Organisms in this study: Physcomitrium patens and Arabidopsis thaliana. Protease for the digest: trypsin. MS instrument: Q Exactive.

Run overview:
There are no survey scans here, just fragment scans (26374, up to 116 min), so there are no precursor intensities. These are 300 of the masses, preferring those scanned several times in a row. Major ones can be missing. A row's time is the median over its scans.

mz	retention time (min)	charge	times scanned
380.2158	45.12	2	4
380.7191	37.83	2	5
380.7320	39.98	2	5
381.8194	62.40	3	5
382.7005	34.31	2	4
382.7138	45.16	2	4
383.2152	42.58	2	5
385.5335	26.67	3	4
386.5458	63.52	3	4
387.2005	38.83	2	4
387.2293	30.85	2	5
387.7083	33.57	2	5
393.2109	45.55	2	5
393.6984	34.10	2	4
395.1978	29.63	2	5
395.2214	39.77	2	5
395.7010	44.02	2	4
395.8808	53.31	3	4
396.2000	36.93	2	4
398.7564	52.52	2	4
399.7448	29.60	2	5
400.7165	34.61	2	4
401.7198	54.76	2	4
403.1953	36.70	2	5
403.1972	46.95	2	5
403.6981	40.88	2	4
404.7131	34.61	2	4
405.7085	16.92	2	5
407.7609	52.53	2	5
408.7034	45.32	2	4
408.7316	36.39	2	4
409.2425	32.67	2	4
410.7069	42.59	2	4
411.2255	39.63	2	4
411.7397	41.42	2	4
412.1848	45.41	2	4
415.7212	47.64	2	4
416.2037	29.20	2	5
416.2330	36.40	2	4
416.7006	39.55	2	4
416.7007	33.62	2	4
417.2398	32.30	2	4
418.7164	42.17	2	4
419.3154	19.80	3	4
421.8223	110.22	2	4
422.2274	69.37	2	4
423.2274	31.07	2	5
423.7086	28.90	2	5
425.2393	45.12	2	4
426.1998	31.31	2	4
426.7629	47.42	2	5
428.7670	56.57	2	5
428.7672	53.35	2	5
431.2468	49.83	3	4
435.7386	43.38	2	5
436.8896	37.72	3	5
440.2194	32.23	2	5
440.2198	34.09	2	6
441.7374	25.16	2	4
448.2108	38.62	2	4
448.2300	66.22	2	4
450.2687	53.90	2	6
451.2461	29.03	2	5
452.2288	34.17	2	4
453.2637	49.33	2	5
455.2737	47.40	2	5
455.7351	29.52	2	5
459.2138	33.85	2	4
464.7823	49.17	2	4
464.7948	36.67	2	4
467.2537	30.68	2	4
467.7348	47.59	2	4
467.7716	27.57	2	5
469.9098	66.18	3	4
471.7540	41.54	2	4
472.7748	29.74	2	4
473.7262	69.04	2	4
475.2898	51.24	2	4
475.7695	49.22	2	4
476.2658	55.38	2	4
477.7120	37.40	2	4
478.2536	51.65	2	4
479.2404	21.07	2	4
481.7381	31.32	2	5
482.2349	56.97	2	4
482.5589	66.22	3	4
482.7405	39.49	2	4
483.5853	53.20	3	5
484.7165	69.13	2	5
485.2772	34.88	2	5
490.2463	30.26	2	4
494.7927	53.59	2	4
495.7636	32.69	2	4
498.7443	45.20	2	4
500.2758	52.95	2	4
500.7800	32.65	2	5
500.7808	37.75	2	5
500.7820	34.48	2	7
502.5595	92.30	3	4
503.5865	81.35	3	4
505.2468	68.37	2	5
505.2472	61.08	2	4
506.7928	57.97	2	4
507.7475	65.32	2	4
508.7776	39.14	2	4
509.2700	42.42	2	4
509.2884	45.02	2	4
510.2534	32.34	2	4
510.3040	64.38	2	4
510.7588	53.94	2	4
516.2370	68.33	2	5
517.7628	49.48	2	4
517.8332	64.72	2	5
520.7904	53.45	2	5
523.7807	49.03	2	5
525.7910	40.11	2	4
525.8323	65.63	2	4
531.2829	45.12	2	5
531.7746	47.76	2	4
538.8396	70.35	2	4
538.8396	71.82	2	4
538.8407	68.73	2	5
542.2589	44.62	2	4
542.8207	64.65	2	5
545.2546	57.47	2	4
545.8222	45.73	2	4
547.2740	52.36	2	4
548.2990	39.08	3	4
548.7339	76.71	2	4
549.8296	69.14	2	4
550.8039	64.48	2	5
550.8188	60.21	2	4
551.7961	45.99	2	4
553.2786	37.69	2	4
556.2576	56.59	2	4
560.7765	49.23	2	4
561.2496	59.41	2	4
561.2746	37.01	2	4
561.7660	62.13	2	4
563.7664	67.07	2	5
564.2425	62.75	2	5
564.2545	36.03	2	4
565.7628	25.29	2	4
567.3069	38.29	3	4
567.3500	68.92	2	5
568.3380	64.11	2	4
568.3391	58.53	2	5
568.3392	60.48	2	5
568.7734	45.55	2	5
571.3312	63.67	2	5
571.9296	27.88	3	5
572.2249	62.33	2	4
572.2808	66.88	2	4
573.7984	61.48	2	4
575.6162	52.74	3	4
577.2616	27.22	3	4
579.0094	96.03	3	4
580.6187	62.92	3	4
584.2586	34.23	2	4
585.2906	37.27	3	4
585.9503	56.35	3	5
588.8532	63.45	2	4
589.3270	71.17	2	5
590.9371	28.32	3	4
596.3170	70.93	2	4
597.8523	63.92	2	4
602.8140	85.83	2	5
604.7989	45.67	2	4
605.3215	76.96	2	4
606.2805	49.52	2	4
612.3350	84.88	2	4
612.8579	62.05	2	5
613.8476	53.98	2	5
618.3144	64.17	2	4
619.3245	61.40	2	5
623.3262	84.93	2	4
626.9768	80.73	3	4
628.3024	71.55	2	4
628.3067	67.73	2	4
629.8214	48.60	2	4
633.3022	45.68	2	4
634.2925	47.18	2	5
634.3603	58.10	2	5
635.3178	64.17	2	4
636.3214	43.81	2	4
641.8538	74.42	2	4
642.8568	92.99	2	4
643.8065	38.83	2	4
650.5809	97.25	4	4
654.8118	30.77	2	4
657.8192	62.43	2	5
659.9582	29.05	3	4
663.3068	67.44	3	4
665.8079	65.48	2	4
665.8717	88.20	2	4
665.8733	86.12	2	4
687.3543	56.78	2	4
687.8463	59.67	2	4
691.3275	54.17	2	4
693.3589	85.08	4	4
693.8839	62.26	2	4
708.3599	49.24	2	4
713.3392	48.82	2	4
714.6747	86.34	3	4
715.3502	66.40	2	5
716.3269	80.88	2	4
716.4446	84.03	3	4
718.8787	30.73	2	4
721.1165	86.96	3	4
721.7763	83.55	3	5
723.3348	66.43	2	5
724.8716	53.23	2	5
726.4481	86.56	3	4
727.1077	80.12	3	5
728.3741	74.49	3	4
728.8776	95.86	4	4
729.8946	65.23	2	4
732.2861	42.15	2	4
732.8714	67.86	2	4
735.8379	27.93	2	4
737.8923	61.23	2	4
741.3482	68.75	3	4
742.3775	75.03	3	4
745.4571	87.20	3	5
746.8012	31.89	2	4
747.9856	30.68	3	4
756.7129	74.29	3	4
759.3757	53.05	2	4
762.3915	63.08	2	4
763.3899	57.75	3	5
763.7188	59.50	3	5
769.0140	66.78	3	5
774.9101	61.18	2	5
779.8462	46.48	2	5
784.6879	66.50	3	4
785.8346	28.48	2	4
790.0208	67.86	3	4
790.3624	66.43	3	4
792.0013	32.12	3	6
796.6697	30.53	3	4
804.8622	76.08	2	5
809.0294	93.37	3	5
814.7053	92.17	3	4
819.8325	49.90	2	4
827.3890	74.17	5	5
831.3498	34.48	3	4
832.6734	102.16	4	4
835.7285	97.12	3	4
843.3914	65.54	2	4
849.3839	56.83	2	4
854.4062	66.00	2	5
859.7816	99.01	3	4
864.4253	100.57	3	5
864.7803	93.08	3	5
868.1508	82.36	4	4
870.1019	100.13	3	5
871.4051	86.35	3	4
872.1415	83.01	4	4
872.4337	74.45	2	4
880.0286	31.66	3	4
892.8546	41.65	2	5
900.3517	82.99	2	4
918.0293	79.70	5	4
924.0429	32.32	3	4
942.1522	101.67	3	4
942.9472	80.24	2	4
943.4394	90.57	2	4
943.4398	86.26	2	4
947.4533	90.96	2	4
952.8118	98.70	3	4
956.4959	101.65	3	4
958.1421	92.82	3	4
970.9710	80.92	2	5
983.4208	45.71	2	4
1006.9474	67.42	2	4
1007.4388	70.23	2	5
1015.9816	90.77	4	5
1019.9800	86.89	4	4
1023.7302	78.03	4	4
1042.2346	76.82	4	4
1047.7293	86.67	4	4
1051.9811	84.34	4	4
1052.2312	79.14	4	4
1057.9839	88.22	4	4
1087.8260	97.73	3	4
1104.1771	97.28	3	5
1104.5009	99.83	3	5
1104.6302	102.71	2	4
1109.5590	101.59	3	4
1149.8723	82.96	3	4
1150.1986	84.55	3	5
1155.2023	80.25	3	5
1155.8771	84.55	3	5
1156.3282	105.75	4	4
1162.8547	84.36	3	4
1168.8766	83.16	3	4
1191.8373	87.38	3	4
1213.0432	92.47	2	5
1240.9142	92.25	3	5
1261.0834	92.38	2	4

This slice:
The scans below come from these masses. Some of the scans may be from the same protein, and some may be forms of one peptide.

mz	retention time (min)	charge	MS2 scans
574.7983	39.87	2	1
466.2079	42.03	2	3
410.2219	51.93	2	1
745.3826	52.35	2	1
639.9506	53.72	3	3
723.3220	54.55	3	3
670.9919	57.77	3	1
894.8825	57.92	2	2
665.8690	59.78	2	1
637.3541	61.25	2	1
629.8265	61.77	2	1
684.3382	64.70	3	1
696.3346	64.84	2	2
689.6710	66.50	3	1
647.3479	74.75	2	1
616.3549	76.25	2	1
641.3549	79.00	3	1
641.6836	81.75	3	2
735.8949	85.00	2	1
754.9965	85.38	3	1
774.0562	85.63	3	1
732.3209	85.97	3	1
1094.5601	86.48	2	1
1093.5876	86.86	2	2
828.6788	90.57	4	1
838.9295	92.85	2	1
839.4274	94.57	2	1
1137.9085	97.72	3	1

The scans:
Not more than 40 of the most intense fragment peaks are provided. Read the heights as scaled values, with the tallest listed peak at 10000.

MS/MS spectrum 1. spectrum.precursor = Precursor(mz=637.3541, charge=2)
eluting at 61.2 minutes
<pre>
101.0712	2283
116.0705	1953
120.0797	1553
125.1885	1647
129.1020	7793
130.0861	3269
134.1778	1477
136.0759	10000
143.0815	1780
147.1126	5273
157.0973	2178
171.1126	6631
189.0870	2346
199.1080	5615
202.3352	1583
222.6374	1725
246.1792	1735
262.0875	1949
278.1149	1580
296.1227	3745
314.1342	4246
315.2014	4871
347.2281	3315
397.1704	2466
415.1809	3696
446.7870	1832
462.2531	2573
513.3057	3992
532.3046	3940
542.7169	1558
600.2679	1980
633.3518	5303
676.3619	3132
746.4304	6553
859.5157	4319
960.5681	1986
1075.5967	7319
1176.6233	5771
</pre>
Best match: PTDTLLTGQSLK (prob. 99%)
Protein: EP1-like glycoprotein 2 (At1g78830, Q9ZVA2)
Marked peaks:
<pre>
101.0712	2283 imm(Q)
116.0705	1953 ?
120.0797	1553 ?
125.1885	1647 ?
129.1020	7793 y1-H2O
130.0861	3269 y1-NH3
134.1778	1477 ?
136.0759	10000 ?
143.0815	1780 ?
147.1126	5273 y1
157.0973	2178 ?
171.1126	6631 a2
189.0870	2346 ?
199.1080	5615 b2
202.3352	1583 ?
222.6374	1725 ?
246.1792	1735 ?
262.0875	1949 ?
278.1149	1580 ?
296.1227	3745 b3-H2O
314.1342	4246 b3
315.2014	4871 ?
347.2281	3315 y3
397.1704	2466 b4-H2O
415.1809	3696 b4
446.7870	1832 ?
462.2531	2573 ?
513.3057	3992 ?
532.3046	3940 y5
542.7169	1558 ?
600.2679	1980 ?
633.3518	5303 y6
676.3619	3132 ?
746.4304	6553 y7
859.5157	4319 y8
960.5681	1986 y9
1075.5967	7319 y10
1176.6233	5771 ?
</pre>

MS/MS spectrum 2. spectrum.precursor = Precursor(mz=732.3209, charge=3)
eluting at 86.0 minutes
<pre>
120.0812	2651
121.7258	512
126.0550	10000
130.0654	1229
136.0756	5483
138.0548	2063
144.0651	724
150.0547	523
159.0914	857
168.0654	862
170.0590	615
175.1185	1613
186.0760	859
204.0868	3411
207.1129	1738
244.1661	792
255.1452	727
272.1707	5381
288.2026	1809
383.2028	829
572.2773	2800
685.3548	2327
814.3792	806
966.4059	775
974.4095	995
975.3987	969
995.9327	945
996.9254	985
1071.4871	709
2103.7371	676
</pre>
Best match: not identified

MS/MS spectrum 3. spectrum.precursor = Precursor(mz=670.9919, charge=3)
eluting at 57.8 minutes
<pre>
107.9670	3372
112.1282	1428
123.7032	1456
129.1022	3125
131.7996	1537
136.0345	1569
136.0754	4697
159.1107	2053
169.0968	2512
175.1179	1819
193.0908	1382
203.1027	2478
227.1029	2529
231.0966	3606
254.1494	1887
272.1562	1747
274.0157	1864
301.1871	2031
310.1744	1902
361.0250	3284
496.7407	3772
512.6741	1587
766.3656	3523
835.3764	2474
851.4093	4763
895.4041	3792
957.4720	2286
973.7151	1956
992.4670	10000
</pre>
Best match: TEYKESLPAPENNDLYK (prob. 90%)
Protein: glucan endo-1,3-beta-D-glucosidase (At3g07320, A0A654F4Y2)
Marked peaks:
<pre>
107.9670	3372 ?
112.1282	1428 ?
123.7032	1456 ?
129.1022	3125 y1-H2O
131.7996	1537 ?
136.0345	1569 ?
136.0754	4697 imm(Y)
159.1107	2053 ?
169.0968	2512 PA internal
175.1179	1819 ?
193.0908	1382 ?
203.1027	2478 a2
227.1029	2529 PE internal
231.0966	3606 b2
254.1494	1887 ?
272.1562	1747 ?
274.0157	1864 ?
301.1871	2031 ?
310.1744	1902 y2
361.0250	3284 ?
496.7407	3772 y8^2+
512.6741	1587 ?
766.3656	3523 y6
835.3764	2474 ?
851.4093	4763 b7
895.4041	3792 y7
957.4720	2286 ?
973.7151	1956 ?
992.4670	10000 y8
</pre>

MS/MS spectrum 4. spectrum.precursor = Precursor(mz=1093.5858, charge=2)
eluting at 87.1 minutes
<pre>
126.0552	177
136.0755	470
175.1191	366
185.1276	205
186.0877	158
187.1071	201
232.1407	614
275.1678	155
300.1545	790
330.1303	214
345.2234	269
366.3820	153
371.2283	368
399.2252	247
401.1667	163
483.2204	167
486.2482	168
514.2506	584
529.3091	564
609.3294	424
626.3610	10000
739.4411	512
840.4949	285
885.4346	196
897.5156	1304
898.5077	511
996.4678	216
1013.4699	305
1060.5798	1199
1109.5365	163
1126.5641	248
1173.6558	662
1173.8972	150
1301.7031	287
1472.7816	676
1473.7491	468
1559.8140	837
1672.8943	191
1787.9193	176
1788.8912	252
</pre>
Best match: LADVDLSGNQLYGTIPPSLGR (prob. 90%)
Protein: Leucine-rich repeat (LRR) family protein (At3g20820, Q9LT39)
Marked peaks:
<pre>
126.0552	177 ?
136.0755	470 imm(Y)
175.1191	366 y1
185.1276	205 b2
186.0877	158 ?
187.1071	201 ?
232.1407	614 y2
275.1678	155 ?
300.1545	790 b3
330.1303	214 DVD internal
345.2234	269 y3
366.3820	153 ?
371.2283	368 a4
399.2252	247 b4
401.1667	163 ADVD internal
483.2204	167 ?
486.2482	168 ?
514.2506	584 b5
529.3091	564 y5
609.3294	424 b6-H2O
626.3610	10000 y6
739.4411	512 y7
840.4949	285 y8
885.4346	196 b9
897.5156	1304 y9
898.5077	511 ?
996.4678	216 b10-NH3
1013.4699	305 b10
1060.5798	1199 y10
1109.5365	163 b11-NH3
1126.5641	248 b11
1173.6558	662 y11
1173.8972	150 ?
1301.7031	287 y12
1472.7816	676 y14
1473.7491	468 ?
1559.8140	837 y15
1672.8943	191 y16
1787.9193	176 y17
1788.8912	252 ?
</pre>

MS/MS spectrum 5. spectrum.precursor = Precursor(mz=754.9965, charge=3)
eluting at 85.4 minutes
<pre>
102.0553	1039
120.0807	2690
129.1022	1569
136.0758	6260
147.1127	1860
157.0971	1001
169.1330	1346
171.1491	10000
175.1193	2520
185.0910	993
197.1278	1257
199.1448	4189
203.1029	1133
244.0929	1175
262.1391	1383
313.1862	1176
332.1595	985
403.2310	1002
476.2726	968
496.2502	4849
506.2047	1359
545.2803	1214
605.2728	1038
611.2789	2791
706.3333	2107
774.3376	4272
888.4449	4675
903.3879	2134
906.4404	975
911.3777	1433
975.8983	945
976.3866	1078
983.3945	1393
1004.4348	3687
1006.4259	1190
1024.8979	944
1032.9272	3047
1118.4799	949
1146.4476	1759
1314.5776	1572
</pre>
Best match: VVNEGEFGEYITEYDASYR with a sodium ion in place of a proton (+21.982 Da); the site is not settled (prob. 90%)
Protein: EP1-like glycoprotein 2 (At1g78830, Q9ZVA2)
Marked peaks:
<pre>
102.0553	1039 imm(E)
120.0807	2690 imm(F)
129.1022	1569 ?
136.0758	6260 imm(Y)
147.1127	1860 ?
157.0971	1001 ?
169.1330	1346 ?
171.1491	10000 a2
175.1193	2520 y1
185.0910	993 ?
197.1278	1257 ?
199.1448	4189 b2
203.1029	1133 ?
244.0929	1175 NE internal
262.1391	1383 ?
313.1862	1176 b3
332.1595	985 ?
403.2310	1002 ?
476.2726	968 ?
496.2502	4849 y4
506.2047	1359 ?
545.2803	1214 ?
605.2728	1038 ?
611.2789	2791 y5
706.3333	2107 ?
774.3376	4272 y6
888.4449	4675 ?
903.3879	2134 y7
906.4404	975 ?
911.3777	1433 y15^2+
975.8983	945 y16^2+
976.3866	1078 ?
983.3945	1393 b9
1004.4348	3687 y8
1006.4259	1190 ?
1024.8979	944 ?
1032.9272	3047 y17^2+
1118.4799	949 ?
1146.4476	1759 ?
1314.5776	1572 ?
</pre>

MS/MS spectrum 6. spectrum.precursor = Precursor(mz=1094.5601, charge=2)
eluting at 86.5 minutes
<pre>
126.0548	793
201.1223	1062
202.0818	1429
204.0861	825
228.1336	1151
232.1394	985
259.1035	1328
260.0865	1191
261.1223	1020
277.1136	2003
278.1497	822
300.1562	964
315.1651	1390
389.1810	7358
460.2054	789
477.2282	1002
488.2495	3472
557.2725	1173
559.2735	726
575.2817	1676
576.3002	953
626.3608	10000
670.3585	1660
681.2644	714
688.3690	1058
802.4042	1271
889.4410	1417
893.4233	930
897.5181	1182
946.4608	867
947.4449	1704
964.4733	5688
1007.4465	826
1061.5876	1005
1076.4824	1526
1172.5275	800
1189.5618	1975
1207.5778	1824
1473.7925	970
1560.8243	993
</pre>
Best match: LADVDLSGN[Deamidated]QLYGTIPPSLGR picked at isotope +1 (prob. 30%); else LADVDLSGNQ[Deamidated]LYGTIPPSLGR picked at isotope +1 (prob. 5%); else anything else (prob. 65%)
Protein: Leucine-rich repeat (LRR) family protein (At3g20820, Q9LT39), if the peptide is right
Marked peaks under the best match:
<pre>
126.0548	793 ?
201.1223	1062 ?
202.0818	1429 ?
204.0861	825 ?
228.1336	1151 ?
232.1394	985 y2
259.1035	1328 ?
260.0865	1191 SGN[Deamidated] internal
261.1223	1020 ?
277.1136	2003 ?
278.1497	822 ?
300.1562	964 b3
315.1651	1390 ?
389.1810	7358 ?
460.2054	789 ?
477.2282	1002 ?
488.2495	3472 ?
557.2725	1173 ?
559.2735	726 ?
575.2817	1676 ?
576.3002	953 ?
626.3608	10000 y6
670.3585	1660 ?
681.2644	714 ?
688.3690	1058 ?
802.4042	1271 ?
889.4410	1417 ?
893.4233	930 ?
897.5181	1182 y9
946.4608	867 ?
947.4449	1704 ?
964.4733	5688 ?
1007.4465	826 ?
1061.5876	1005 ?
1076.4824	1526 ?
1172.5275	800 ?
1189.5618	1975 ?
1207.5778	1824 ?
1473.7925	970 y14
1560.8243	993 y15
</pre>

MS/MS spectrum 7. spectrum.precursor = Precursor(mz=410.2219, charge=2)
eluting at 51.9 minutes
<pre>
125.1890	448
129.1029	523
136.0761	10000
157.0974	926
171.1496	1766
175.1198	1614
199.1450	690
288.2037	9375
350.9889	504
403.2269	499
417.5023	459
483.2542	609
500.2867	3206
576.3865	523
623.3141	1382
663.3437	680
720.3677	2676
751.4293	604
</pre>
Best match: VGYPDIR (prob. 99%)
Protein: glucan endo-1,3-beta-D-glucosidase (At3g07320, A0A654F4Y2)
Marked peaks:
<pre>
125.1890	448 ?
129.1029	523 a2
136.0761	10000 imm(Y)
157.0974	926 b2
171.1496	1766 ?
175.1198	1614 y1
199.1450	690 ?
288.2037	9375 y2
350.9889	504 ?
403.2269	499 y3
417.5023	459 ?
483.2542	609 y4-NH3
500.2867	3206 y4
576.3865	523 ?
623.3141	1382 ?
663.3437	680 y5
720.3677	2676 y6
751.4293	604 ?
</pre>

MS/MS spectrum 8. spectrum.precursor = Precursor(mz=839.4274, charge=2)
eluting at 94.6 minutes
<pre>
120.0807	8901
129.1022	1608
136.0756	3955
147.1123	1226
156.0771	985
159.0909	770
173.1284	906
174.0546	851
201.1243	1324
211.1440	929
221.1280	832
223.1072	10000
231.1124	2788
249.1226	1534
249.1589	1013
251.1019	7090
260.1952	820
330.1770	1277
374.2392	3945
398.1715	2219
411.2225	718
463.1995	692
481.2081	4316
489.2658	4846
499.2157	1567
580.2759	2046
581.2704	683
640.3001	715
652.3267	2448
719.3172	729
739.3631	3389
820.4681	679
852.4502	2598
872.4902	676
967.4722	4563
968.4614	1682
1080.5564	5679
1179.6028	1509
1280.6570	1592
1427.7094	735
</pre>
Best match: SYFTVLDLSYN[Deamidated]NLK (prob. 95%)
Protein: Leucine-rich repeat (LRR) family protein (At3g20820, Q9LT39)
Marked peaks:
<pre>
120.0807	8901 imm(F)
129.1022	1608 y1-H2O
136.0756	3955 imm(Y)
147.1123	1226 y1
156.0771	985 ?
159.0909	770 ?
173.1284	906 TV-CO internal
174.0546	851 ?
201.1243	1324 TV internal
211.1440	929 ?
221.1280	832 FT-CO internal
223.1072	10000 a2
231.1124	2788 FT-H2O internal
249.1226	1534 FT internal
249.1589	1013 ?
251.1019	7090 b2
260.1952	820 y2
330.1770	1277 ?
374.2392	3945 y3
398.1715	2219 b3
411.2225	718 ?
463.1995	692 ?
481.2081	4316 b4-H2O
489.2658	4846 y4
499.2157	1567 b4
580.2759	2046 b5-H2O
581.2704	683 ?
640.3001	715 ?
652.3267	2448 y5
719.3172	729 ?
739.3631	3389 y6
820.4681	679 ?
852.4502	2598 y7
872.4902	676 ?
967.4722	4563 y8
968.4614	1682 ?
1080.5564	5679 y9
1179.6028	1509 y10
1280.6570	1592 y11
1427.7094	735 ?
</pre>

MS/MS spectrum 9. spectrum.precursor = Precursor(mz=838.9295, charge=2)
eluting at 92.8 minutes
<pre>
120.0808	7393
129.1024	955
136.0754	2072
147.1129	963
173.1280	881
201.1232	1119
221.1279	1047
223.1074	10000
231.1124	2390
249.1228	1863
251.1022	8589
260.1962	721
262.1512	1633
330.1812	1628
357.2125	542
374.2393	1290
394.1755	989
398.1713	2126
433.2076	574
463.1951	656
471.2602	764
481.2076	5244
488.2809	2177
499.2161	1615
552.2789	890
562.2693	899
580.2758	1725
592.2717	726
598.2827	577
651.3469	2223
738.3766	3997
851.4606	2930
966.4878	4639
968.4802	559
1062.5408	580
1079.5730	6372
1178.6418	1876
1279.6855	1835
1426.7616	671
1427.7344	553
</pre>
Compared with scan 8, the neutral mass is about 1.00 Da lighter. Recurring here: that scan's b2, b3, b4, y1, y2 and y3. Moved by the same mass: scan 8's y4 to 488.2809, y5 to 651.3469, y6 to 738.3766, y7 to 851.4606, y8 to 966.4878.
Best match: SYFTVLDLSYNNLK (prob. 99%)
Protein: Leucine-rich repeat (LRR) family protein (At3g20820, Q9LT39)
Marked peaks:
<pre>
120.0808	7393 imm(F)
129.1024	955 y1-H2O
136.0754	2072 imm(Y)
147.1129	963 y1
173.1280	881 TV-CO internal
201.1232	1119 TV internal
221.1279	1047 FT-CO internal
223.1074	10000 a2
231.1124	2390 FT-H2O internal
249.1228	1863 FT internal
251.1022	8589 b2
260.1962	721 y2
262.1512	1633 ?
330.1812	1628 ?
357.2125	542 y3-NH3
374.2393	1290 y3
394.1755	989 ?
398.1713	2126 b3
433.2076	574 ?
463.1951	656 ?
471.2602	764 y4-NH3
481.2076	5244 b4-H2O
488.2809	2177 y4
499.2161	1615 b4
552.2789	890 ?
562.2693	899 ?
580.2758	1725 b5-H2O
592.2717	726 ?
598.2827	577 b5
651.3469	2223 y5
738.3766	3997 y6
851.4606	2930 y7
966.4878	4639 y8
968.4802	559 ?
1062.5408	580 y9-NH3
1079.5730	6372 y9
1178.6418	1876 y10
1279.6855	1835 y11
1426.7616	671 y12
1427.7344	553 ?
</pre>

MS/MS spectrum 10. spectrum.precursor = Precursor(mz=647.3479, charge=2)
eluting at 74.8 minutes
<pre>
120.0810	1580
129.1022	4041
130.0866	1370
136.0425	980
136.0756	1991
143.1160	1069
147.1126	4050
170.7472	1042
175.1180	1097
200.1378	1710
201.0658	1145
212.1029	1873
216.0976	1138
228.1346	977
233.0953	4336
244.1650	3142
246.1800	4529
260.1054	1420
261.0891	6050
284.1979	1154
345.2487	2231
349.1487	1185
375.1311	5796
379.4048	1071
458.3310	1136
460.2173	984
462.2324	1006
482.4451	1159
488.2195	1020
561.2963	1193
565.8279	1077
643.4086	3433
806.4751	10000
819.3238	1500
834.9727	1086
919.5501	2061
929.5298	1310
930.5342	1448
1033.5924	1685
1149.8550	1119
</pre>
Best match: M[Oxidation]P[Oxidation]NIYNALVVK (prob. 90%)
Protein: ATP synthase subunit beta, chloroplastic (atpB, P19366)
Marked peaks:
<pre>
120.0810	1580 ?
129.1022	4041 y1-H2O
130.0866	1370 y1-NH3
136.0425	980 ?
136.0756	1991 imm(Y)
143.1160	1069 ?
147.1126	4050 y1
170.7472	1042 ?
175.1180	1097 ?
200.1378	1710 NI-CO internal
201.0658	1145 ?
212.1029	1873 ?
216.0976	1138 ?
228.1346	977 NI internal
233.0953	4336 a2
244.1650	3142 ?
246.1800	4529 y2
260.1054	1420 ?
261.0891	6050 b2
284.1979	1154 ALV internal
345.2487	2231 y3
349.1487	1185 YNA internal
375.1311	5796 b3
379.4048	1071 ?
458.3310	1136 y4
460.2173	984 a4
462.2324	1006 IYNA internal
482.4451	1159 ?
488.2195	1020 b4
561.2963	1193 ?
565.8279	1077 ?
643.4086	3433 y6
806.4751	10000 y7
819.3238	1500 b7-NH3
834.9727	1086 ?
919.5501	2061 y8
929.5298	1310 ?
930.5342	1448 ?
1033.5924	1685 y9
1149.8550	1119 ?
</pre>

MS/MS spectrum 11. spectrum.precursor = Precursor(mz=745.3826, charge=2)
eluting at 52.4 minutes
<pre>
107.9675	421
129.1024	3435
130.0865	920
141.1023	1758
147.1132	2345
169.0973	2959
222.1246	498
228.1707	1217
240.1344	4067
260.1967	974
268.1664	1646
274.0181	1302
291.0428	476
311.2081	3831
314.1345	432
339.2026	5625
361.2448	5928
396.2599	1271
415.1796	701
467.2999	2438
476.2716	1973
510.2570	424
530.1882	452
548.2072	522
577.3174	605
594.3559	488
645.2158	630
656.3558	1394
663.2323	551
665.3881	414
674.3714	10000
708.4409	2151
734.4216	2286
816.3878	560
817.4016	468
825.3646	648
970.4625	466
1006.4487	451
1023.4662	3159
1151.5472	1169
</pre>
Best match: APAVKPTC[Trioxidation]PTDTLK (prob. 90%)
Protein: At2g45180 (At2g45180, Q42044)
Marked peaks:
<pre>
107.9675	421 ?
129.1024	3435 y1-H2O
130.0865	920 y1-NH3
141.1023	1758 a2
147.1132	2345 y1
169.0973	2959 b2
222.1246	498 b3-H2O
228.1707	1217 VK internal
240.1344	4067 b3
260.1967	974 y2
268.1664	1646 PAV internal
274.0181	1302 ?
291.0428	476 ?
311.2081	3831 a4
314.1345	432 PTD internal
339.2026	5625 b4
361.2448	5928 y3
396.2599	1271 PAVK internal
415.1796	701 PTDT internal
467.2999	2438 b5
476.2716	1973 y4
510.2570	424 ?
530.1882	452 ?
548.2072	522 ?
577.3174	605 y5
594.3559	488 ?
645.2158	630 ?
656.3558	1394 y6-H2O
663.2323	551 PTC[Trioxidation]PTD internal
665.3881	414 ?
674.3714	10000 y6
708.4409	2151 ?
734.4216	2286 ?
816.3878	560 b8
817.4016	468 ?
825.3646	648 y7
970.4625	466 ?
1006.4487	451 y9-NH3
1023.4662	3159 y9
1151.5472	1169 ?
</pre>

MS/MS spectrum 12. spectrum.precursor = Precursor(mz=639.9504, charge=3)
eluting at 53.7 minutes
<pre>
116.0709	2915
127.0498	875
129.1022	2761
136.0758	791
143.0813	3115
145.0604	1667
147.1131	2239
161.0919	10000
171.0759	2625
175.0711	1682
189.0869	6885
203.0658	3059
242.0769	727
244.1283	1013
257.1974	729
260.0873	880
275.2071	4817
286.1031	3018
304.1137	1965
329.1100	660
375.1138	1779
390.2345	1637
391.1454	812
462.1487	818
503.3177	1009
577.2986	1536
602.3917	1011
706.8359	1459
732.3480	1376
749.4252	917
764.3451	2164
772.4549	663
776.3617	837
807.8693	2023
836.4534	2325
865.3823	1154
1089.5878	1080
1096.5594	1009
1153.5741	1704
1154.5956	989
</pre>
Best match: TSDSN[Deamidated]GSDGPYSM[Oxidation]VLDKK (prob. 98%)
Protein: EP1-like glycoprotein 2 (At1g78830, Q9ZVA2)
Marked peaks:
<pre>
116.0709	2915 ?
127.0498	875 GS-H2O internal
129.1022	2761 y1-H2O
136.0758	791 imm(Y)
143.0813	3115 ?
145.0604	1667 GS internal
147.1131	2239 y1
161.0919	10000 a2
171.0759	2625 b2-H2O
175.0711	1682 SD-CO internal
189.0869	6885 b2
203.0658	3059 SD internal
242.0769	727 SN[Deamidated]G-H2O internal
244.1283	1013 DK internal
257.1974	729 y2-H2O
260.0873	880 SN[Deamidated]G internal
275.2071	4817 y2
286.1031	3018 b3-H2O
304.1137	1965 b3
329.1100	660 ?
375.1138	1779 DSN[Deamidated]G internal
390.2345	1637 y3
391.1454	812 b4
462.1487	818 ?
503.3177	1009 y4
577.2986	1536 y10^2+
602.3917	1011 y5
706.8359	1459 y13^2+
732.3480	1376 y14-CH4SO^2+
749.4252	917 y6
764.3451	2164 y14^2+
772.4549	663 y7-CH4SO
776.3617	837 ?
807.8693	2023 y15^2+
836.4534	2325 y7
865.3823	1154 y16^2+
1089.5878	1080 y10-CH4SO
1096.5594	1009 y9
1153.5741	1704 ?
1154.5956	989 ?
</pre>

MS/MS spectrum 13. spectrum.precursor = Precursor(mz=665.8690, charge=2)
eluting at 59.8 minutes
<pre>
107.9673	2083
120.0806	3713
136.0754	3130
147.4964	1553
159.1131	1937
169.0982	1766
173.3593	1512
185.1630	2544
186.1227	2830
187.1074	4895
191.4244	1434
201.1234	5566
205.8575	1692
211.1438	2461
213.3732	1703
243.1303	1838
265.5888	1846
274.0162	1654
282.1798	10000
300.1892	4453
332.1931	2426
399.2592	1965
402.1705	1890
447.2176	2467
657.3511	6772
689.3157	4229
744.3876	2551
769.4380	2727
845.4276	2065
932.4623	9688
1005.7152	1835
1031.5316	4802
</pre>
Best match: VSLVSTSPIDGQK (prob. 99%)
Protein: Probable phosphoglucomutase, cytoplasmic 2 (At1g70730, Q9SGC1)
Marked peaks:
<pre>
107.9673	2083 ?
120.0806	3713 ?
136.0754	3130 ?
147.4964	1553 ?
159.1131	1937 a2
169.0982	1766 b2-H2O
173.3593	1512 ?
185.1630	2544 ?
186.1227	2830 ?
187.1074	4895 b2
191.4244	1434 ?
201.1234	5566 SL internal
205.8575	1692 ?
211.1438	2461 PI internal
213.3732	1703 ?
243.1303	1838 ?
265.5888	1846 ?
274.0162	1654 ?
282.1798	10000 b3-H2O
300.1892	4453 b3
332.1931	2426 y3
399.2592	1965 b4
402.1705	1890 ?
447.2176	2467 y4
657.3511	6772 y6
689.3157	4229 ?
744.3876	2551 y7
769.4380	2727 ?
845.4276	2065 y8
932.4623	9688 y9
1005.7152	1835 ?
1031.5316	4802 y10
</pre>

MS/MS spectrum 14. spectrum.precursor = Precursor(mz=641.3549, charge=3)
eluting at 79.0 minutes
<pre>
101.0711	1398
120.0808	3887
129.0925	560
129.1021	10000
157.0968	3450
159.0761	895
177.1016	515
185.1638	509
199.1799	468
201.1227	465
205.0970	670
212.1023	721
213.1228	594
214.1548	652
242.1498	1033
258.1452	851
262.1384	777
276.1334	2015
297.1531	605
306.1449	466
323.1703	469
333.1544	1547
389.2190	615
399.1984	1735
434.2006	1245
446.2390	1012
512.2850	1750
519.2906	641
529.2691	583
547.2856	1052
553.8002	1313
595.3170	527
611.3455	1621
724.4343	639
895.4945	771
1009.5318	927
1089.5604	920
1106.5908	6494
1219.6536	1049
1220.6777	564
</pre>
Best match: GVTGFQILPNGNIVLHDK (prob. 99%)
Protein: EP1-like glycoprotein 2 (At1g78830, Q9ZVA2)
Marked peaks:
<pre>
101.0711	1398 imm(Q)
120.0808	3887 imm(F)
129.0925	560 ?
129.1021	10000 a2
157.0968	3450 b2
159.0761	895 TG internal
177.1016	515 GF-CO internal
185.1638	509 ?
199.1799	468 ?
201.1227	465 VT internal
205.0970	670 GF internal
212.1023	721 PN internal
213.1228	594 ?
214.1548	652 QI-CO internal
242.1498	1033 QI internal
258.1452	851 b3
262.1384	777 y2
276.1334	2015 FQ internal
297.1531	605 b4-H2O
306.1449	466 TGF internal
323.1703	469 ?
333.1544	1547 GFQ internal
389.2190	615 FQI internal
399.1984	1735 y3
434.2006	1245 TGFQ internal
446.2390	1012 GFQI internal
512.2850	1750 y4
519.2906	641 ?
529.2691	583 ?
547.2856	1052 ?
553.8002	1313 y10^2+
595.3170	527 PNGNIV internal
611.3455	1621 y5
724.4343	639 y6
895.4945	771 y8
1009.5318	927 y9
1089.5604	920 y10-NH3
1106.5908	6494 y10
1219.6536	1049 ?
1220.6777	564 ?
</pre>

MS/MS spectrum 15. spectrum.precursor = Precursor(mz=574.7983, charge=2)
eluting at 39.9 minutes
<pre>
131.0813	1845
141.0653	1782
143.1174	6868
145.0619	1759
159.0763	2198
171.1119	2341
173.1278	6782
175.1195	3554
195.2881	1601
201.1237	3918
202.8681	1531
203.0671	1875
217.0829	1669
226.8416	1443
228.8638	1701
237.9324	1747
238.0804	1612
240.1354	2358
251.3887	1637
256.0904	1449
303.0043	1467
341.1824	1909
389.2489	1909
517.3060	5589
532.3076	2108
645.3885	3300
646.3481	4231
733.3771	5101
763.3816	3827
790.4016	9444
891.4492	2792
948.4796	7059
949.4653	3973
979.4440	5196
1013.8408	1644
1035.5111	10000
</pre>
Best match: LSGTGSEGATIR (prob. 99%)
Protein: Probable phosphoglucomutase, cytoplasmic 2 (At1g70730, Q9SGC1) (or a close relative)
Marked peaks:
<pre>
131.0813	1845 GT-CO internal
141.0653	1782 GT-H2O internal
143.1174	6868 ?
145.0619	1759 SG internal
159.0763	2198 GT internal
171.1119	2341 ?
173.1278	6782 a2
175.1195	3554 y1
195.2881	1601 ?
201.1237	3918 b2
202.8681	1531 ?
203.0671	1875 ?
217.0829	1669 SE internal
226.8416	1443 ?
228.8638	1701 ?
237.9324	1747 ?
238.0804	1612 ?
240.1354	2358 b3-H2O
251.3887	1637 ?
256.0904	1449 ?
303.0043	1467 ?
341.1824	1909 b4-H2O
389.2489	1909 y3
517.3060	5589 y5
532.3076	2108 ?
645.3885	3300 ?
646.3481	4231 y6
733.3771	5101 y7
763.3816	3827 ?
790.4016	9444 y8
891.4492	2792 y9
948.4796	7059 y10
949.4653	3973 ?
979.4440	5196 ?
1013.8408	1644 ?
1035.5111	10000 y11
</pre>

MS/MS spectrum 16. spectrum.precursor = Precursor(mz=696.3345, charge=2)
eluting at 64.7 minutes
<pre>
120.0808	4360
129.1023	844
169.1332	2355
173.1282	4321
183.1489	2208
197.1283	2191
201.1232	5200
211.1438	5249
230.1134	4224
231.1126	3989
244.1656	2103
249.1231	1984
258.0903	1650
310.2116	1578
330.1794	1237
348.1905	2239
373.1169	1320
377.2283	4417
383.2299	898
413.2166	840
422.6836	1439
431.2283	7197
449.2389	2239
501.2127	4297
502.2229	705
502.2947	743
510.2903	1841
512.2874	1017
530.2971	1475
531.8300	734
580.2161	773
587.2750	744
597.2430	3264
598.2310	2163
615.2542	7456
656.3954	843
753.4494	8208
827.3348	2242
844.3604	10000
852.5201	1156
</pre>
Best match: SLFTVPC[Carbamidomethyl]DKNPN (prob. 99%)
Protein: At1g49750 (At1g49750, Q9FXA1)
Marked peaks:
<pre>
120.0808	4360 imm(F)
129.1023	844 ?
169.1332	2355 VP-CO internal
173.1282	4321 a2
183.1489	2208 ?
197.1283	2191 VP internal
201.1232	5200 b2
211.1438	5249 ?
230.1134	4224 y2
231.1126	3989 FT-H2O internal
244.1656	2103 ?
249.1231	1984 FT internal
258.0903	1650 PC[Carbamidomethyl] internal
310.2116	1578 ?
330.1794	1237 b3-H2O
348.1905	2239 b3
373.1169	1320 PC[Carbamidomethyl]D internal
377.2283	4417 ?
383.2299	898 ?
413.2166	840 ?
422.6836	1439 y7^2+
431.2283	7197 b4-H2O
449.2389	2239 b4
501.2127	4297 PC[Carbamidomethyl]DK internal
502.2229	705 ?
502.2947	743 ?
510.2903	1841 ?
512.2874	1017 ?
530.2971	1475 b5-H2O
531.8300	734 ?
580.2161	773 ?
587.2750	744 y5
597.2430	3264 ?
598.2310	2163 ?
615.2542	7456 PC[Carbamidomethyl]DKN internal
656.3954	843 ?
753.4494	8208 ?
827.3348	2242 y7-NH3
844.3604	10000 y7
852.5201	1156 ?
</pre>

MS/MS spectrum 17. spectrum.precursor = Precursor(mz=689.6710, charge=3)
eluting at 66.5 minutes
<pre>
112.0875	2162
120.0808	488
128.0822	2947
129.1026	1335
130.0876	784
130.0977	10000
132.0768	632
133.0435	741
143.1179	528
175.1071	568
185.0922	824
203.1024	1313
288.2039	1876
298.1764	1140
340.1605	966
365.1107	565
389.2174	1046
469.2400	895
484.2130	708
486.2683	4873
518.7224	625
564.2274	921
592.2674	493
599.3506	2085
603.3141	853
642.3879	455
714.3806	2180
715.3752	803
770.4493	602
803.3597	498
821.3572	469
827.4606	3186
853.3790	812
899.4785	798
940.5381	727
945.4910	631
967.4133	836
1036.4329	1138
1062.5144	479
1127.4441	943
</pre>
Best match: KIM[Oxidation]DVSM[Dioxidation]NC[Carbamidomethyl]ILDLPNQK (prob. 90%)
Protein: At1g49750 (At1g49750, Q9FXA1)
Marked peaks:
<pre>
112.0875	2162 ?
120.0808	488 ?
128.0822	2947 ?
129.1026	1335 y1-H2O
130.0876	784 y1-NH3
130.0977	10000 ?
132.0768	632 ?
133.0435	741 imm(C(cam))
143.1179	528 ?
175.1071	568 ?
185.0922	824 ?
203.1024	1313 ?
288.2039	1876 ?
298.1764	1140 ?
340.1605	966 PNQ internal
365.1107	565 SM[Dioxidation]N internal
389.2174	1046 b3
469.2400	895 y4-NH3
484.2130	708 b8^2+
486.2683	4873 y4
518.7224	625 ?
564.2274	921 b9^2+
592.2674	493 ?
599.3506	2085 y5
603.3141	853 b5
642.3879	455 ?
714.3806	2180 y6
715.3752	803 ?
770.4493	602 ?
803.3597	498 ?
821.3572	469 ?
827.4606	3186 y7
853.3790	812 b7
899.4785	798 ?
940.5381	727 y8
945.4910	631 ?
967.4133	836 b8
1036.4329	1138 ?
1062.5144	479 ?
1127.4441	943 b9
</pre>

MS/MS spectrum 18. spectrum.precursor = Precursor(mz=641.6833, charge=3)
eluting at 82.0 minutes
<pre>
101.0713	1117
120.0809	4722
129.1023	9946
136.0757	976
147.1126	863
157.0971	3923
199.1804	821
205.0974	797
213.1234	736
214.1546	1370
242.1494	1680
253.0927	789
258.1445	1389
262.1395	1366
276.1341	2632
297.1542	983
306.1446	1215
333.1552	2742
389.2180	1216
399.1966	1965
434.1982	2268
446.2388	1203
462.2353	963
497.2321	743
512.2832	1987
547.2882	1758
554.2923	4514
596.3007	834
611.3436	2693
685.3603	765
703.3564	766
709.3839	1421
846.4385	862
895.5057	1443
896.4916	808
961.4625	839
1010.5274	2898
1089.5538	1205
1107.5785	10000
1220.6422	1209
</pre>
Against scan 14, this peptide measures about 0.99 Da heavier. Shared peaks include that scan's b2, b3, y2, y3, y4, y5 and y8. Shifted by that mass, divided by the ion's charge: that scan's y9 to 1010.5274, y10 to 1107.5785, y10^2+ to 554.2923.
Best match: GVTGFQILPN[Deamidated]GNIVLHDK (prob. 90%); else GVTGFQILPNGN[Deamidated]IVLHDK (prob. 5%)
Too few site-determining ions to place the modification firmly.
Protein: EP1-like glycoprotein 2 (At1g78830, Q9ZVA2)
Marked peaks under the best match:
<pre>
101.0713	1117 imm(Q)
120.0809	4722 imm(F)
129.1023	9946 a2
136.0757	976 ?
147.1126	863 y1
157.0971	3923 b2
199.1804	821 ?
205.0974	797 GF internal
213.1234	736 ?
214.1546	1370 QI-CO internal
242.1494	1680 QI internal
253.0927	789 HD internal
258.1445	1389 b3
262.1395	1366 y2
276.1341	2632 FQ internal
297.1542	983 b4-H2O
306.1446	1215 TGF internal
333.1552	2742 GFQ internal
389.2180	1216 FQI internal
399.1966	1965 y3
434.1982	2268 ?
446.2388	1203 GFQI internal
462.2353	963 b5
497.2321	743 PN[Deamidated]GNI internal
512.2832	1987 y4
547.2882	1758 ?
554.2923	4514 y10^2+
596.3007	834 PN[Deamidated]GNIV internal
611.3436	2693 y5
685.3603	765 b7-H2O
703.3564	766 ?
709.3839	1421 ?
846.4385	862 ?
895.5057	1443 y8
896.4916	808 b9-NH3
961.4625	839 ?
1010.5274	2898 y9
1089.5538	1205 ?
1107.5785	10000 y10
1220.6422	1209 ?
</pre>

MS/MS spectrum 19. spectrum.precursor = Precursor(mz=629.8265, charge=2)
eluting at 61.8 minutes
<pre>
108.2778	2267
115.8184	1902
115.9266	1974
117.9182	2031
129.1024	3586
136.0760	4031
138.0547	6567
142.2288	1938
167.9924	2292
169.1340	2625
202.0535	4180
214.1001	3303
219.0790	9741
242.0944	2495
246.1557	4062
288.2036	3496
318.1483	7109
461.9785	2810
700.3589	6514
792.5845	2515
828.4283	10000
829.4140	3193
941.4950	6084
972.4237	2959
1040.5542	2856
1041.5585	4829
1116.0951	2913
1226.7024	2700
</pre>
Best match: AM[Oxidation]VLGAPLEDAR (prob. 90%)
Protein: SH3 domain-containing protein 2 (SH3P2, Q8VWF1)
Marked peaks:
<pre>
108.2778	2267 ?
115.8184	1902 ?
115.9266	1974 ?
117.9182	2031 ?
129.1024	3586 ?
136.0760	4031 ?
138.0547	6567 ?
142.2288	1938 ?
167.9924	2292 ?
169.1340	2625 ?
202.0535	4180 ?
214.1001	3303 ?
219.0790	9741 b2
242.0944	2495 ?
246.1557	4062 y2
288.2036	3496 ?
318.1483	7109 b3
461.9785	2810 ?
700.3589	6514 y6
792.5845	2515 ?
828.4283	10000 y8
829.4140	3193 ?
941.4950	6084 y9
972.4237	2959 ?
1040.5542	2856 y10
1041.5585	4829 ?
1116.0951	2913 ?
1226.7024	2700 ?
</pre>

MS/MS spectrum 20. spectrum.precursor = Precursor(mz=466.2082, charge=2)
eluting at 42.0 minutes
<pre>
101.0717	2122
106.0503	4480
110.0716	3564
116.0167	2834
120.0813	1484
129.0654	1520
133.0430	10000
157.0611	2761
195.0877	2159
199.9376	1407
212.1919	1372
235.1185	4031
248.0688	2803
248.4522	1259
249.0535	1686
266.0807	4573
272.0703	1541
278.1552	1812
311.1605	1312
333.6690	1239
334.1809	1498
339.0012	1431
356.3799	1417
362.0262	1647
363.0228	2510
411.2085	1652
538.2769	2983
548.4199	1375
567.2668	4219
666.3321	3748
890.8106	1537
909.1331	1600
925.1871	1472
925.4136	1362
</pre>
Best match: VPHGFQC[Carbamidomethyl]S (prob. 90%)
Protein: At2g45180 (At2g45180, Q42044)
Marked peaks:
<pre>
101.0717	2122 imm(Q)
106.0503	4480 y1
110.0716	3564 imm(H)
116.0167	2834 ?
120.0813	1484 imm(F)
129.0654	1520 ?
133.0430	10000 imm(C(cam))
157.0611	2761 ?
195.0877	2159 ?
199.9376	1407 ?
212.1919	1372 ?
235.1185	4031 ?
248.0688	2803 y2-H2O
248.4522	1259 ?
249.0535	1686 ?
266.0807	4573 y2
272.0703	1541 ?
278.1552	1812 ?
311.1605	1312 ?
333.6690	1239 b6^2+
334.1809	1498 b3
339.0012	1431 ?
356.3799	1417 ?
362.0262	1647 ?
363.0228	2510 ?
411.2085	1652 ?
538.2769	2983 b5
548.4199	1375 ?
567.2668	4219 PHGFQ internal
666.3321	3748 b6
890.8106	1537 ?
909.1331	1600 ?
925.1871	1472 ?
925.4136	1362 ?
</pre>

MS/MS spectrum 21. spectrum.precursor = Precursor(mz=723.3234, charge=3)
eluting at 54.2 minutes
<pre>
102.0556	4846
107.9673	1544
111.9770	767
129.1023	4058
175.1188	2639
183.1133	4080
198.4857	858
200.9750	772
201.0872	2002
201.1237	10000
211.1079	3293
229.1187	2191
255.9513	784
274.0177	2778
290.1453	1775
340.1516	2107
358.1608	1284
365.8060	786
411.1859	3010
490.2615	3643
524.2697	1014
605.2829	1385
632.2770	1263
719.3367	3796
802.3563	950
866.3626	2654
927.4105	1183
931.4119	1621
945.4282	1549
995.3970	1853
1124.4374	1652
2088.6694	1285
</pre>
Best match: EVEAIKDC[Carbamidomethyl]VEEM[Oxidation]NDTVDR (prob. 99%)
Protein: Ripening-related protein-like (Q8L8T0)
Marked peaks:
<pre>
102.0556	4846 a1
107.9673	1544 ?
111.9770	767 ?
129.1023	4058 ?
175.1188	2639 y1
183.1133	4080 ?
198.4857	858 ?
200.9750	772 ?
201.0872	2002 EA internal
201.1237	10000 a2
211.1079	3293 b2-H2O
229.1187	2191 b2
255.9513	784 ?
274.0177	2778 ?
290.1453	1775 y2
340.1516	2107 b3-H2O
358.1608	1284 b3
365.8060	786 ?
411.1859	3010 b4-H2O
490.2615	3643 y4
524.2697	1014 b5-H2O
605.2829	1385 y5
632.2770	1263 ?
719.3367	3796 y6
802.3563	950 ?
866.3626	2654 y7
927.4105	1183 b8-H2O
931.4119	1621 b16-NH3^2+
945.4282	1549 b8
995.3970	1853 y8
1124.4374	1652 y9
2088.6694	1285 ?
</pre>

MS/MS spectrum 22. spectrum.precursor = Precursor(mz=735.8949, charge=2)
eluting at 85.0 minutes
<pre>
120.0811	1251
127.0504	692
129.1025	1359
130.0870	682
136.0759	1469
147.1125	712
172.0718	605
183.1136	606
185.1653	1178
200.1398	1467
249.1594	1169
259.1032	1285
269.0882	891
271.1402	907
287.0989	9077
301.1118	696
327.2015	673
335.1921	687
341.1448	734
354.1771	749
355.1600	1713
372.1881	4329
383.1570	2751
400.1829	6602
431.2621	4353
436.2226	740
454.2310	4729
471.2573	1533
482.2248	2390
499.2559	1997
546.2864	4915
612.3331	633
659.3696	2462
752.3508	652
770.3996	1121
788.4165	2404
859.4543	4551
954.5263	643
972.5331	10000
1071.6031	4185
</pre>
Best match: NGN[Deamidated]LVLAELN[Deamidated]GQVK (prob. 65%); else N[Deamidated]GNLVLAELN[Deamidated]GQVK (prob. 35%)
Too few site-determining ions to place the modification firmly.
Protein: EP1-like glycoprotein 1 (At1g78820, Q9ZVA1)
Marked peaks under the best match:
<pre>
120.0811	1251 ?
127.0504	692 ?
129.1025	1359 y1-H2O
130.0870	682 y1-NH3
136.0759	1469 ?
147.1125	712 y1
172.0718	605 b2
183.1136	606 ?
185.1653	1178 ?
200.1398	1467 ?
249.1594	1169 ?
259.1032	1285 a3
269.0882	891 b3-H2O
271.1402	907 ?
287.0989	9077 b3
301.1118	696 N[Deamidated]GQ internal
327.2015	673 ?
335.1921	687 ?
341.1448	734 ?
354.1771	749 ?
355.1600	1713 ?
372.1881	4329 a4
383.1570	2751 b4-NH3
400.1829	6602 b4
431.2621	4353 y4
436.2226	740 ?
454.2310	4729 ?
471.2573	1533 a5
482.2248	2390 b5-NH3
499.2559	1997 b5
546.2864	4915 y5
612.3331	633 b6
659.3696	2462 y6
752.3508	652 ?
770.3996	1121 y7-H2O
788.4165	2404 y7
859.4543	4551 y8
954.5263	643 y9-H2O
972.5331	10000 y9
1071.6031	4185 y10
</pre>

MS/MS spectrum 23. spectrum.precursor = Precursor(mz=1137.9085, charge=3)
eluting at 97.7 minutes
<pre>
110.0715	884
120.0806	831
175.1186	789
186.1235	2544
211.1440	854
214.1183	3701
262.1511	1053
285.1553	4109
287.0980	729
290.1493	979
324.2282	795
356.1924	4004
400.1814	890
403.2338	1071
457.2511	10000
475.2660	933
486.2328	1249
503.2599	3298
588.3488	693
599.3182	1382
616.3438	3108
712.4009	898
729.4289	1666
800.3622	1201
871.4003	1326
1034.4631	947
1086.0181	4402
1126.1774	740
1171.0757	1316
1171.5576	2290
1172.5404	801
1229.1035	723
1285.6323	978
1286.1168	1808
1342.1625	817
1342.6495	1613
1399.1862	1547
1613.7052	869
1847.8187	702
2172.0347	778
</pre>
Best match: GINAVTNFEMNRYDIEAVMNSSLLVGGAAAKR (prob. 40%); else anything else (prob. 60%)
Marked peaks:
<pre>
110.0715	884 ?
120.0806	831 imm(F)
175.1186	789 y1
186.1235	2544 ?
211.1440	854 ?
214.1183	3701 ?
262.1511	1053 ?
285.1553	4109 b3
287.0980	729 ?
290.1493	979 ?
324.2282	795 ?
356.1924	4004 b4
400.1814	890 ?
403.2338	1071 ?
457.2511	10000 ?
475.2660	933 ?
486.2328	1249 ?
503.2599	3298 ?
588.3488	693 ?
599.3182	1382 ?
616.3438	3108 ?
712.4009	898 ?
729.4289	1666 y8
800.3622	1201 ?
871.4003	1326 ?
1034.4631	947 ?
1086.0181	4402 ?
1126.1774	740 ?
1171.0757	1316 ?
1171.5576	2290 ?
1172.5404	801 ?
1229.1035	723 ?
1285.6323	978 ?
1286.1168	1808 ?
1342.1625	817 ?
1342.6495	1613 ?
1399.1862	1547 ?
1613.7052	869 ?
1847.8187	702 ?
2172.0347	778 ?
</pre>

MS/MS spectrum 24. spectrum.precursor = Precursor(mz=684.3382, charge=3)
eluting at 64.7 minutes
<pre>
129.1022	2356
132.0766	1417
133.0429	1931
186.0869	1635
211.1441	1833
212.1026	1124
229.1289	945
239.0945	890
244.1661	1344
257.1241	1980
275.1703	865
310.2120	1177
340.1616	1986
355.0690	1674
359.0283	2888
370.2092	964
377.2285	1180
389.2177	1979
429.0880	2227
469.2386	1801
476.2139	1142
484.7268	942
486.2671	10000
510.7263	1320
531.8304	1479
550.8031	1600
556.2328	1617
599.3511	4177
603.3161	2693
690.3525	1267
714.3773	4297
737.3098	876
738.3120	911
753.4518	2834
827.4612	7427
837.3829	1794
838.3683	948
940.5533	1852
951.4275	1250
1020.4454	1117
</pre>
Against scan 17, the neutral mass is about 16.00 Da lighter. Recurring here: scan 17's b3, b5, y4, y5, y6, y7 and y8. Moved by the same mass, divided by the ion's charge: scan 17's b7 to 837.3829, b8 to 951.4275, b8^2+ to 476.2139, b9^2+ to 556.2328.
Best match: KIM[Oxidation]DVSM[Oxidation]NC[Carbamidomethyl]ILDLPNQK (prob. 99%)
Protein: At1g49750 (At1g49750, Q9FXA1)
Marked peaks:
<pre>
129.1022	2356 y1-H2O
132.0766	1417 ?
133.0429	1931 imm(C(cam))
186.0869	1635 ?
211.1441	1833 LP internal
212.1026	1124 PN internal
229.1289	945 ?
239.0945	890 ?
244.1661	1344 ?
257.1241	1980 ?
275.1703	865 y2
310.2120	1177 ?
340.1616	1986 PNQ internal
355.0690	1674 ?
359.0283	2888 ?
370.2092	964 ?
377.2285	1180 ?
389.2177	1979 b3
429.0880	2227 ?
469.2386	1801 y4-NH3
476.2139	1142 b8^2+
484.7268	942 ?
486.2671	10000 y4
510.7263	1320 ?
531.8304	1479 ?
550.8031	1600 ?
556.2328	1617 b9^2+
599.3511	4177 y5
603.3161	2693 b5
690.3525	1267 b6
714.3773	4297 y6
737.3098	876 ?
738.3120	911 ?
753.4518	2834 ?
827.4612	7427 y7
837.3829	1794 b7
838.3683	948 ?
940.5533	1852 y8
951.4275	1250 b8
1020.4454	1117 ?
</pre>

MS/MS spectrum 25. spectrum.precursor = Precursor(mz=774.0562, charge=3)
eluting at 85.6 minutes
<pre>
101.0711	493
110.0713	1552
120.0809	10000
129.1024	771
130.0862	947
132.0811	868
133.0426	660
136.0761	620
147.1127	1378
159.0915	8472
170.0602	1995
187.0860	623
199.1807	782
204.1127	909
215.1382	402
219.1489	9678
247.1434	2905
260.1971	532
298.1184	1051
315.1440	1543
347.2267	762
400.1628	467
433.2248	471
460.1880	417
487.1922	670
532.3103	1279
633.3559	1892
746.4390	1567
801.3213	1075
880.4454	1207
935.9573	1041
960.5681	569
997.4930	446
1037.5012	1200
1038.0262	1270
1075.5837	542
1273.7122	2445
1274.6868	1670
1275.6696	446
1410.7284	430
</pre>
Relative to scan 1, the neutral mass is about 1046.45 Da heavier. Shared peaks include scan 1's y1, y3, y5, y6, y7, y9 and y10.
Best match: FVWQSFDHPTDTLLTGQSLK (prob. 99%)
Protein: EP1-like glycoprotein 2 (At1g78830, Q9ZVA2)
Marked peaks:
<pre>
101.0711	493 imm(Q)
110.0713	1552 imm(H)
120.0809	10000 imm(F)
129.1024	771 y1-H2O
130.0862	947 y1-NH3
132.0811	868 ?
133.0426	660 ?
136.0761	620 ?
147.1127	1378 y1
159.0915	8472 imm(W)
170.0602	1995 ?
187.0860	623 ?
199.1807	782 ?
204.1127	909 ?
215.1382	402 TL internal
219.1489	9678 a2
247.1434	2905 b2
260.1971	532 y2
298.1184	1051 ?
315.1440	1543 WQ internal
347.2267	762 y3
400.1628	467 FDH internal
433.2248	471 b3
460.1880	417 ?
487.1922	670 SFDH internal
532.3103	1279 y5
633.3559	1892 y6
746.4390	1567 y7
801.3213	1075 ?
880.4454	1207 y16^2+
935.9573	1041 y17-NH3^2+
960.5681	569 y9
997.4930	446 ?
1037.5012	1200 y18^2+
1038.0262	1270 ?
1075.5837	542 y10
1273.7122	2445 y12
1274.6868	1670 ?
1275.6696	446 ?
1410.7284	430 ?
</pre>

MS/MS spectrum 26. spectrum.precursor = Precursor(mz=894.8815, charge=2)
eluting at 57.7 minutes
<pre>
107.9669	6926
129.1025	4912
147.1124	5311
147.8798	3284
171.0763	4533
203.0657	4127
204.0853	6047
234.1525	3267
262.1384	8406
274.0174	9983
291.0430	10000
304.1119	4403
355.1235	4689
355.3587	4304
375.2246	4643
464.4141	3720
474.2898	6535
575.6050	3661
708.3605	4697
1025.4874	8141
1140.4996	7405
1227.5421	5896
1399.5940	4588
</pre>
Best match: TSDSNGSDGPYSM[Oxidation]VLDK (prob. 99%)
Protein: EP1-like glycoprotein 2 (At1g78830, Q9ZVA2)
Marked peaks:
<pre>
107.9669	6926 ?
129.1025	4912 y1-H2O
147.1124	5311 y1
147.8798	3284 ?
171.0763	4533 b2-H2O
203.0657	4127 SD internal
204.0853	6047 ?
234.1525	3267 ?
262.1384	8406 y2
274.0174	9983 ?
291.0430	10000 ?
304.1119	4403 b3
355.1235	4689 ?
355.3587	4304 ?
375.2246	4643 y3
464.4141	3720 ?
474.2898	6535 y4
575.6050	3661 ?
708.3605	4697 y6
1025.4874	8141 y9
1140.4996	7405 y10
1227.5421	5896 y11
1399.5940	4588 ?
</pre>

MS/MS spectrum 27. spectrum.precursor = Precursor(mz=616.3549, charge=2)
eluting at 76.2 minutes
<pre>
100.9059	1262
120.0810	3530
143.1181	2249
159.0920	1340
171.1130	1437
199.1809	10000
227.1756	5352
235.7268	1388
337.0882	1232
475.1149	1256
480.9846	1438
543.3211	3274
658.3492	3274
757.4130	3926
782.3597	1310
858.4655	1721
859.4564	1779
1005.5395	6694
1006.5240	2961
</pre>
Best match: IIFTVDGTPIR (prob. 99%)
Protein: Xyloglucan endotransglucosylase/hydrolase protein 22 (XTH22, Q38857)
Marked peaks:
<pre>
100.9059	1262 ?
120.0810	3530 imm(F)
143.1181	2249 ?
159.0920	1340 ?
171.1130	1437 ?
199.1809	10000 a2
227.1756	5352 b2
235.7268	1388 ?
337.0882	1232 ?
475.1149	1256 ?
480.9846	1438 ?
543.3211	3274 y5
658.3492	3274 y6
757.4130	3926 y7
782.3597	1310 ?
858.4655	1721 y8
859.4564	1779 ?
1005.5395	6694 y9
1006.5240	2961 ?
</pre>

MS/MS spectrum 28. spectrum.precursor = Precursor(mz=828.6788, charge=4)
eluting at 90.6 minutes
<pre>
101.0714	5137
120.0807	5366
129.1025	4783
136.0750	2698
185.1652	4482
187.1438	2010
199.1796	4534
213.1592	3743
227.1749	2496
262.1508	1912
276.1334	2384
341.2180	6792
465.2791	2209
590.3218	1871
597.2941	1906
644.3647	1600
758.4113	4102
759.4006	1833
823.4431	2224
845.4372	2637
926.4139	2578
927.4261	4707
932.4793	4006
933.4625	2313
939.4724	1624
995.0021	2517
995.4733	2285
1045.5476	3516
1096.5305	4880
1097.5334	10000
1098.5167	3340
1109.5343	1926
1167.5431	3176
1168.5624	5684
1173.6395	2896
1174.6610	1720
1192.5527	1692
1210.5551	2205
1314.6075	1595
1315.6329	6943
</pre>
Best match: IITHPNFN[Deamidated]GNTLDN[Deamidated]DIMLIKLSSPATLNSR (prob. 65%); else IITHPNFNGN[Deamidated]TLDN[Deamidated]DIMLIKLSSPATLNSR (prob. 10%); else IITHPNFN[Deamidated]GNTLDNDIMLIKLSSPATLNSR picked at isotope +1 (prob. 5%); else anything else (prob. 20%)
Protein: Trypsin (P00761, Sus scrofa), a common contaminant
Marked peaks under the best match:
<pre>
101.0714	5137 ?
120.0807	5366 imm(F)
129.1025	4783 ?
136.0750	2698 ?
185.1652	4482 ?
187.1438	2010 ?
199.1796	4534 a2
213.1592	3743 ?
227.1749	2496 b2
262.1508	1912 y2
276.1334	2384 ?
341.2180	6792 ?
465.2791	2209 b4
590.3218	1871 y5
597.2941	1906 b11-NH3^2+
644.3647	1600 ?
758.4113	4102 y7
759.4006	1833 ?
823.4431	2224 b7
845.4372	2637 y8
926.4139	2578 ?
927.4261	4707 ?
932.4793	4006 y9
933.4625	2313 ?
939.4724	1624 ?
995.0021	2517 y18^2+
995.4733	2285 b9
1045.5476	3516 y10
1096.5305	4880 ?
1097.5334	10000 ?
1098.5167	3340 ?
1109.5343	1926 b10
1167.5431	3176 ?
1168.5624	5684 ?
1173.6395	2896 y11
1174.6610	1720 ?
1192.5527	1692 b11-H2O
1210.5551	2205 b11
1314.6075	1595 ?
1315.6329	6943 ?
</pre>

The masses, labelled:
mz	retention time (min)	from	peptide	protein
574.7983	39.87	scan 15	LSGTGSEGATIR	At1g70730 (or a close relative)
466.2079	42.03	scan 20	VPHGFQC[Carbamidomethyl]S	At2g45180 (Q42044)
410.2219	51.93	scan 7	VGYPDIR	glucan endo-1,3-beta-D-glucosidase (A0A654F4Y2)
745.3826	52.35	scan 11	APAVKPTC[Trioxidation]PTDTLK	At2g45180 (Q42044)
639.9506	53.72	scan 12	TSDSN[Deamidated]GSDGPYSM[Oxidation]VLDKK	At1g78830
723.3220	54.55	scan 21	EVEAIKDC[Carbamidomethyl]VEEM[Oxidation]NDTVDR	Ripening-related protein-like (Q8L8T0)
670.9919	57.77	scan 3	TEYKESLPAPENNDLYK	glucan endo-1,3-beta-D-glucosidase (A0A654F4Y2)
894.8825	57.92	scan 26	TSDSNGSDGPYSM[Oxidation]VLDK	At1g78830
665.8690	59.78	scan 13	VSLVSTSPIDGQK	At1g70730
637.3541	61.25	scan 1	PTDTLLTGQSLK	At1g78830
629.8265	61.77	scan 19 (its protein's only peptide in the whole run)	AM[Oxidation]VLGAPLEDAR	SH3P2 (rests on one peptide)
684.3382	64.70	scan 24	KIM[Oxidation]DVSM[Oxidation]NC[Carbamidomethyl]ILDLPNQK	At1g49750 (Q9FXA1)
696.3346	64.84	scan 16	SLFTVPC[Carbamidomethyl]DKNPN	At1g49750 (Q9FXA1)
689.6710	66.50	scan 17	KIM[Oxidation]DVSM[Dioxidation]NC[Carbamidomethyl]ILDLPNQK	At1g49750 (Q9FXA1)
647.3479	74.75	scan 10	M[Oxidation]P[Oxidation]NIYNALVVK	atpB
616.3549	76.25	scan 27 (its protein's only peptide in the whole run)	IIFTVDGTPIR	XTH22 (rests on one peptide)
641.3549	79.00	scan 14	GVTGFQILPNGNIVLHDK	At1g78830
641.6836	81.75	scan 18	GVTGFQILPN[Deamidated]GNIVLHDK (site uncertain)	At1g78830
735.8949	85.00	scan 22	NGN[Deamidated]LVLAELN[Deamidated]GQVK (site uncertain)	At1g78820
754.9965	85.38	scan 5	VVNEGEFGEYITEYDASYR, carrying a sodium ion in place of a proton (+21.982 Da) at an undetermined site	At1g78830
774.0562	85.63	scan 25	FVWQSFDHPTDTLLTGQSLK	At1g78830
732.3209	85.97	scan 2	unassigned	-
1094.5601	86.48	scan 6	LADVDLSGN[Deamidated]QLYGTIPPSLGR picked at isotope +1 (only a guess)	Leucine-rich repeat (LRR) family protein (Q9LT39), if the peptide is right
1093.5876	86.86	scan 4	LADVDLSGNQLYGTIPPSLGR	Leucine-rich repeat (LRR) family protein (Q9LT39)
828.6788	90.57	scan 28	IITHPNFN[Deamidated]GNTLDN[Deamidated]DIMLIKLSSPATLNSR (modification uncertain)	Trypsin (P00761) of Sus scrofa, a contaminant
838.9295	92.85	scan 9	SYFTVLDLSYNNLK	Leucine-rich repeat (LRR) family protein (Q9LT39)
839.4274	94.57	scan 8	SYFTVLDLSYN[Deamidated]NLK	Leucine-rich repeat (LRR) family protein (Q9LT39)
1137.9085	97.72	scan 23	GINAVTNFEMNRYDIEAVMNSSLLVGGAAAKR (only a guess)	-

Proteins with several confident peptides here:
- Scans 1, 5, 12, 14, 18, 25 and 26: 6 peptides of EP1-like glycoprotein 2 (At1g78830, Q9ZVA2). These scans cover residues 32-50, 136-153, 157-176 and 187-204 of its 455 residues.
- Scans 3 and 7: 2 peptides of glucan endo-1,3-beta-D-glucosidase (At3g07320, A0A654F4Y2). These scans cover residues 253-259 and 351-367 of its 460 residues.
- Scans 4, 8 and 9: 2 peptides of Leucine-rich repeat (LRR) family protein (At3g20820, Q9LT39). These scans cover residues 225-245 and 294-307 of its 365 residues. Scan 6 may belong here too.
- Scans 11 and 20: 2 peptides of At2g45180 (At2g45180, Q42044). These scans cover residues 45-58 and 127-134 of its 134 residues.
- Scans 13 and 15: 2 peptides of Probable phosphoglucomutase, cytoplasmic 2 (At1g70730, Q9SGC1). These scans cover residues 6-18 and 527-538 of its 585 residues. 1 of the peptides could also come from a close relative.
- Scans 16, 17 and 24: 2 peptides of At1g49750 (At1g49750, Q9FXA1). These scans cover residues 414-430 and 450-461 of its 494 residues.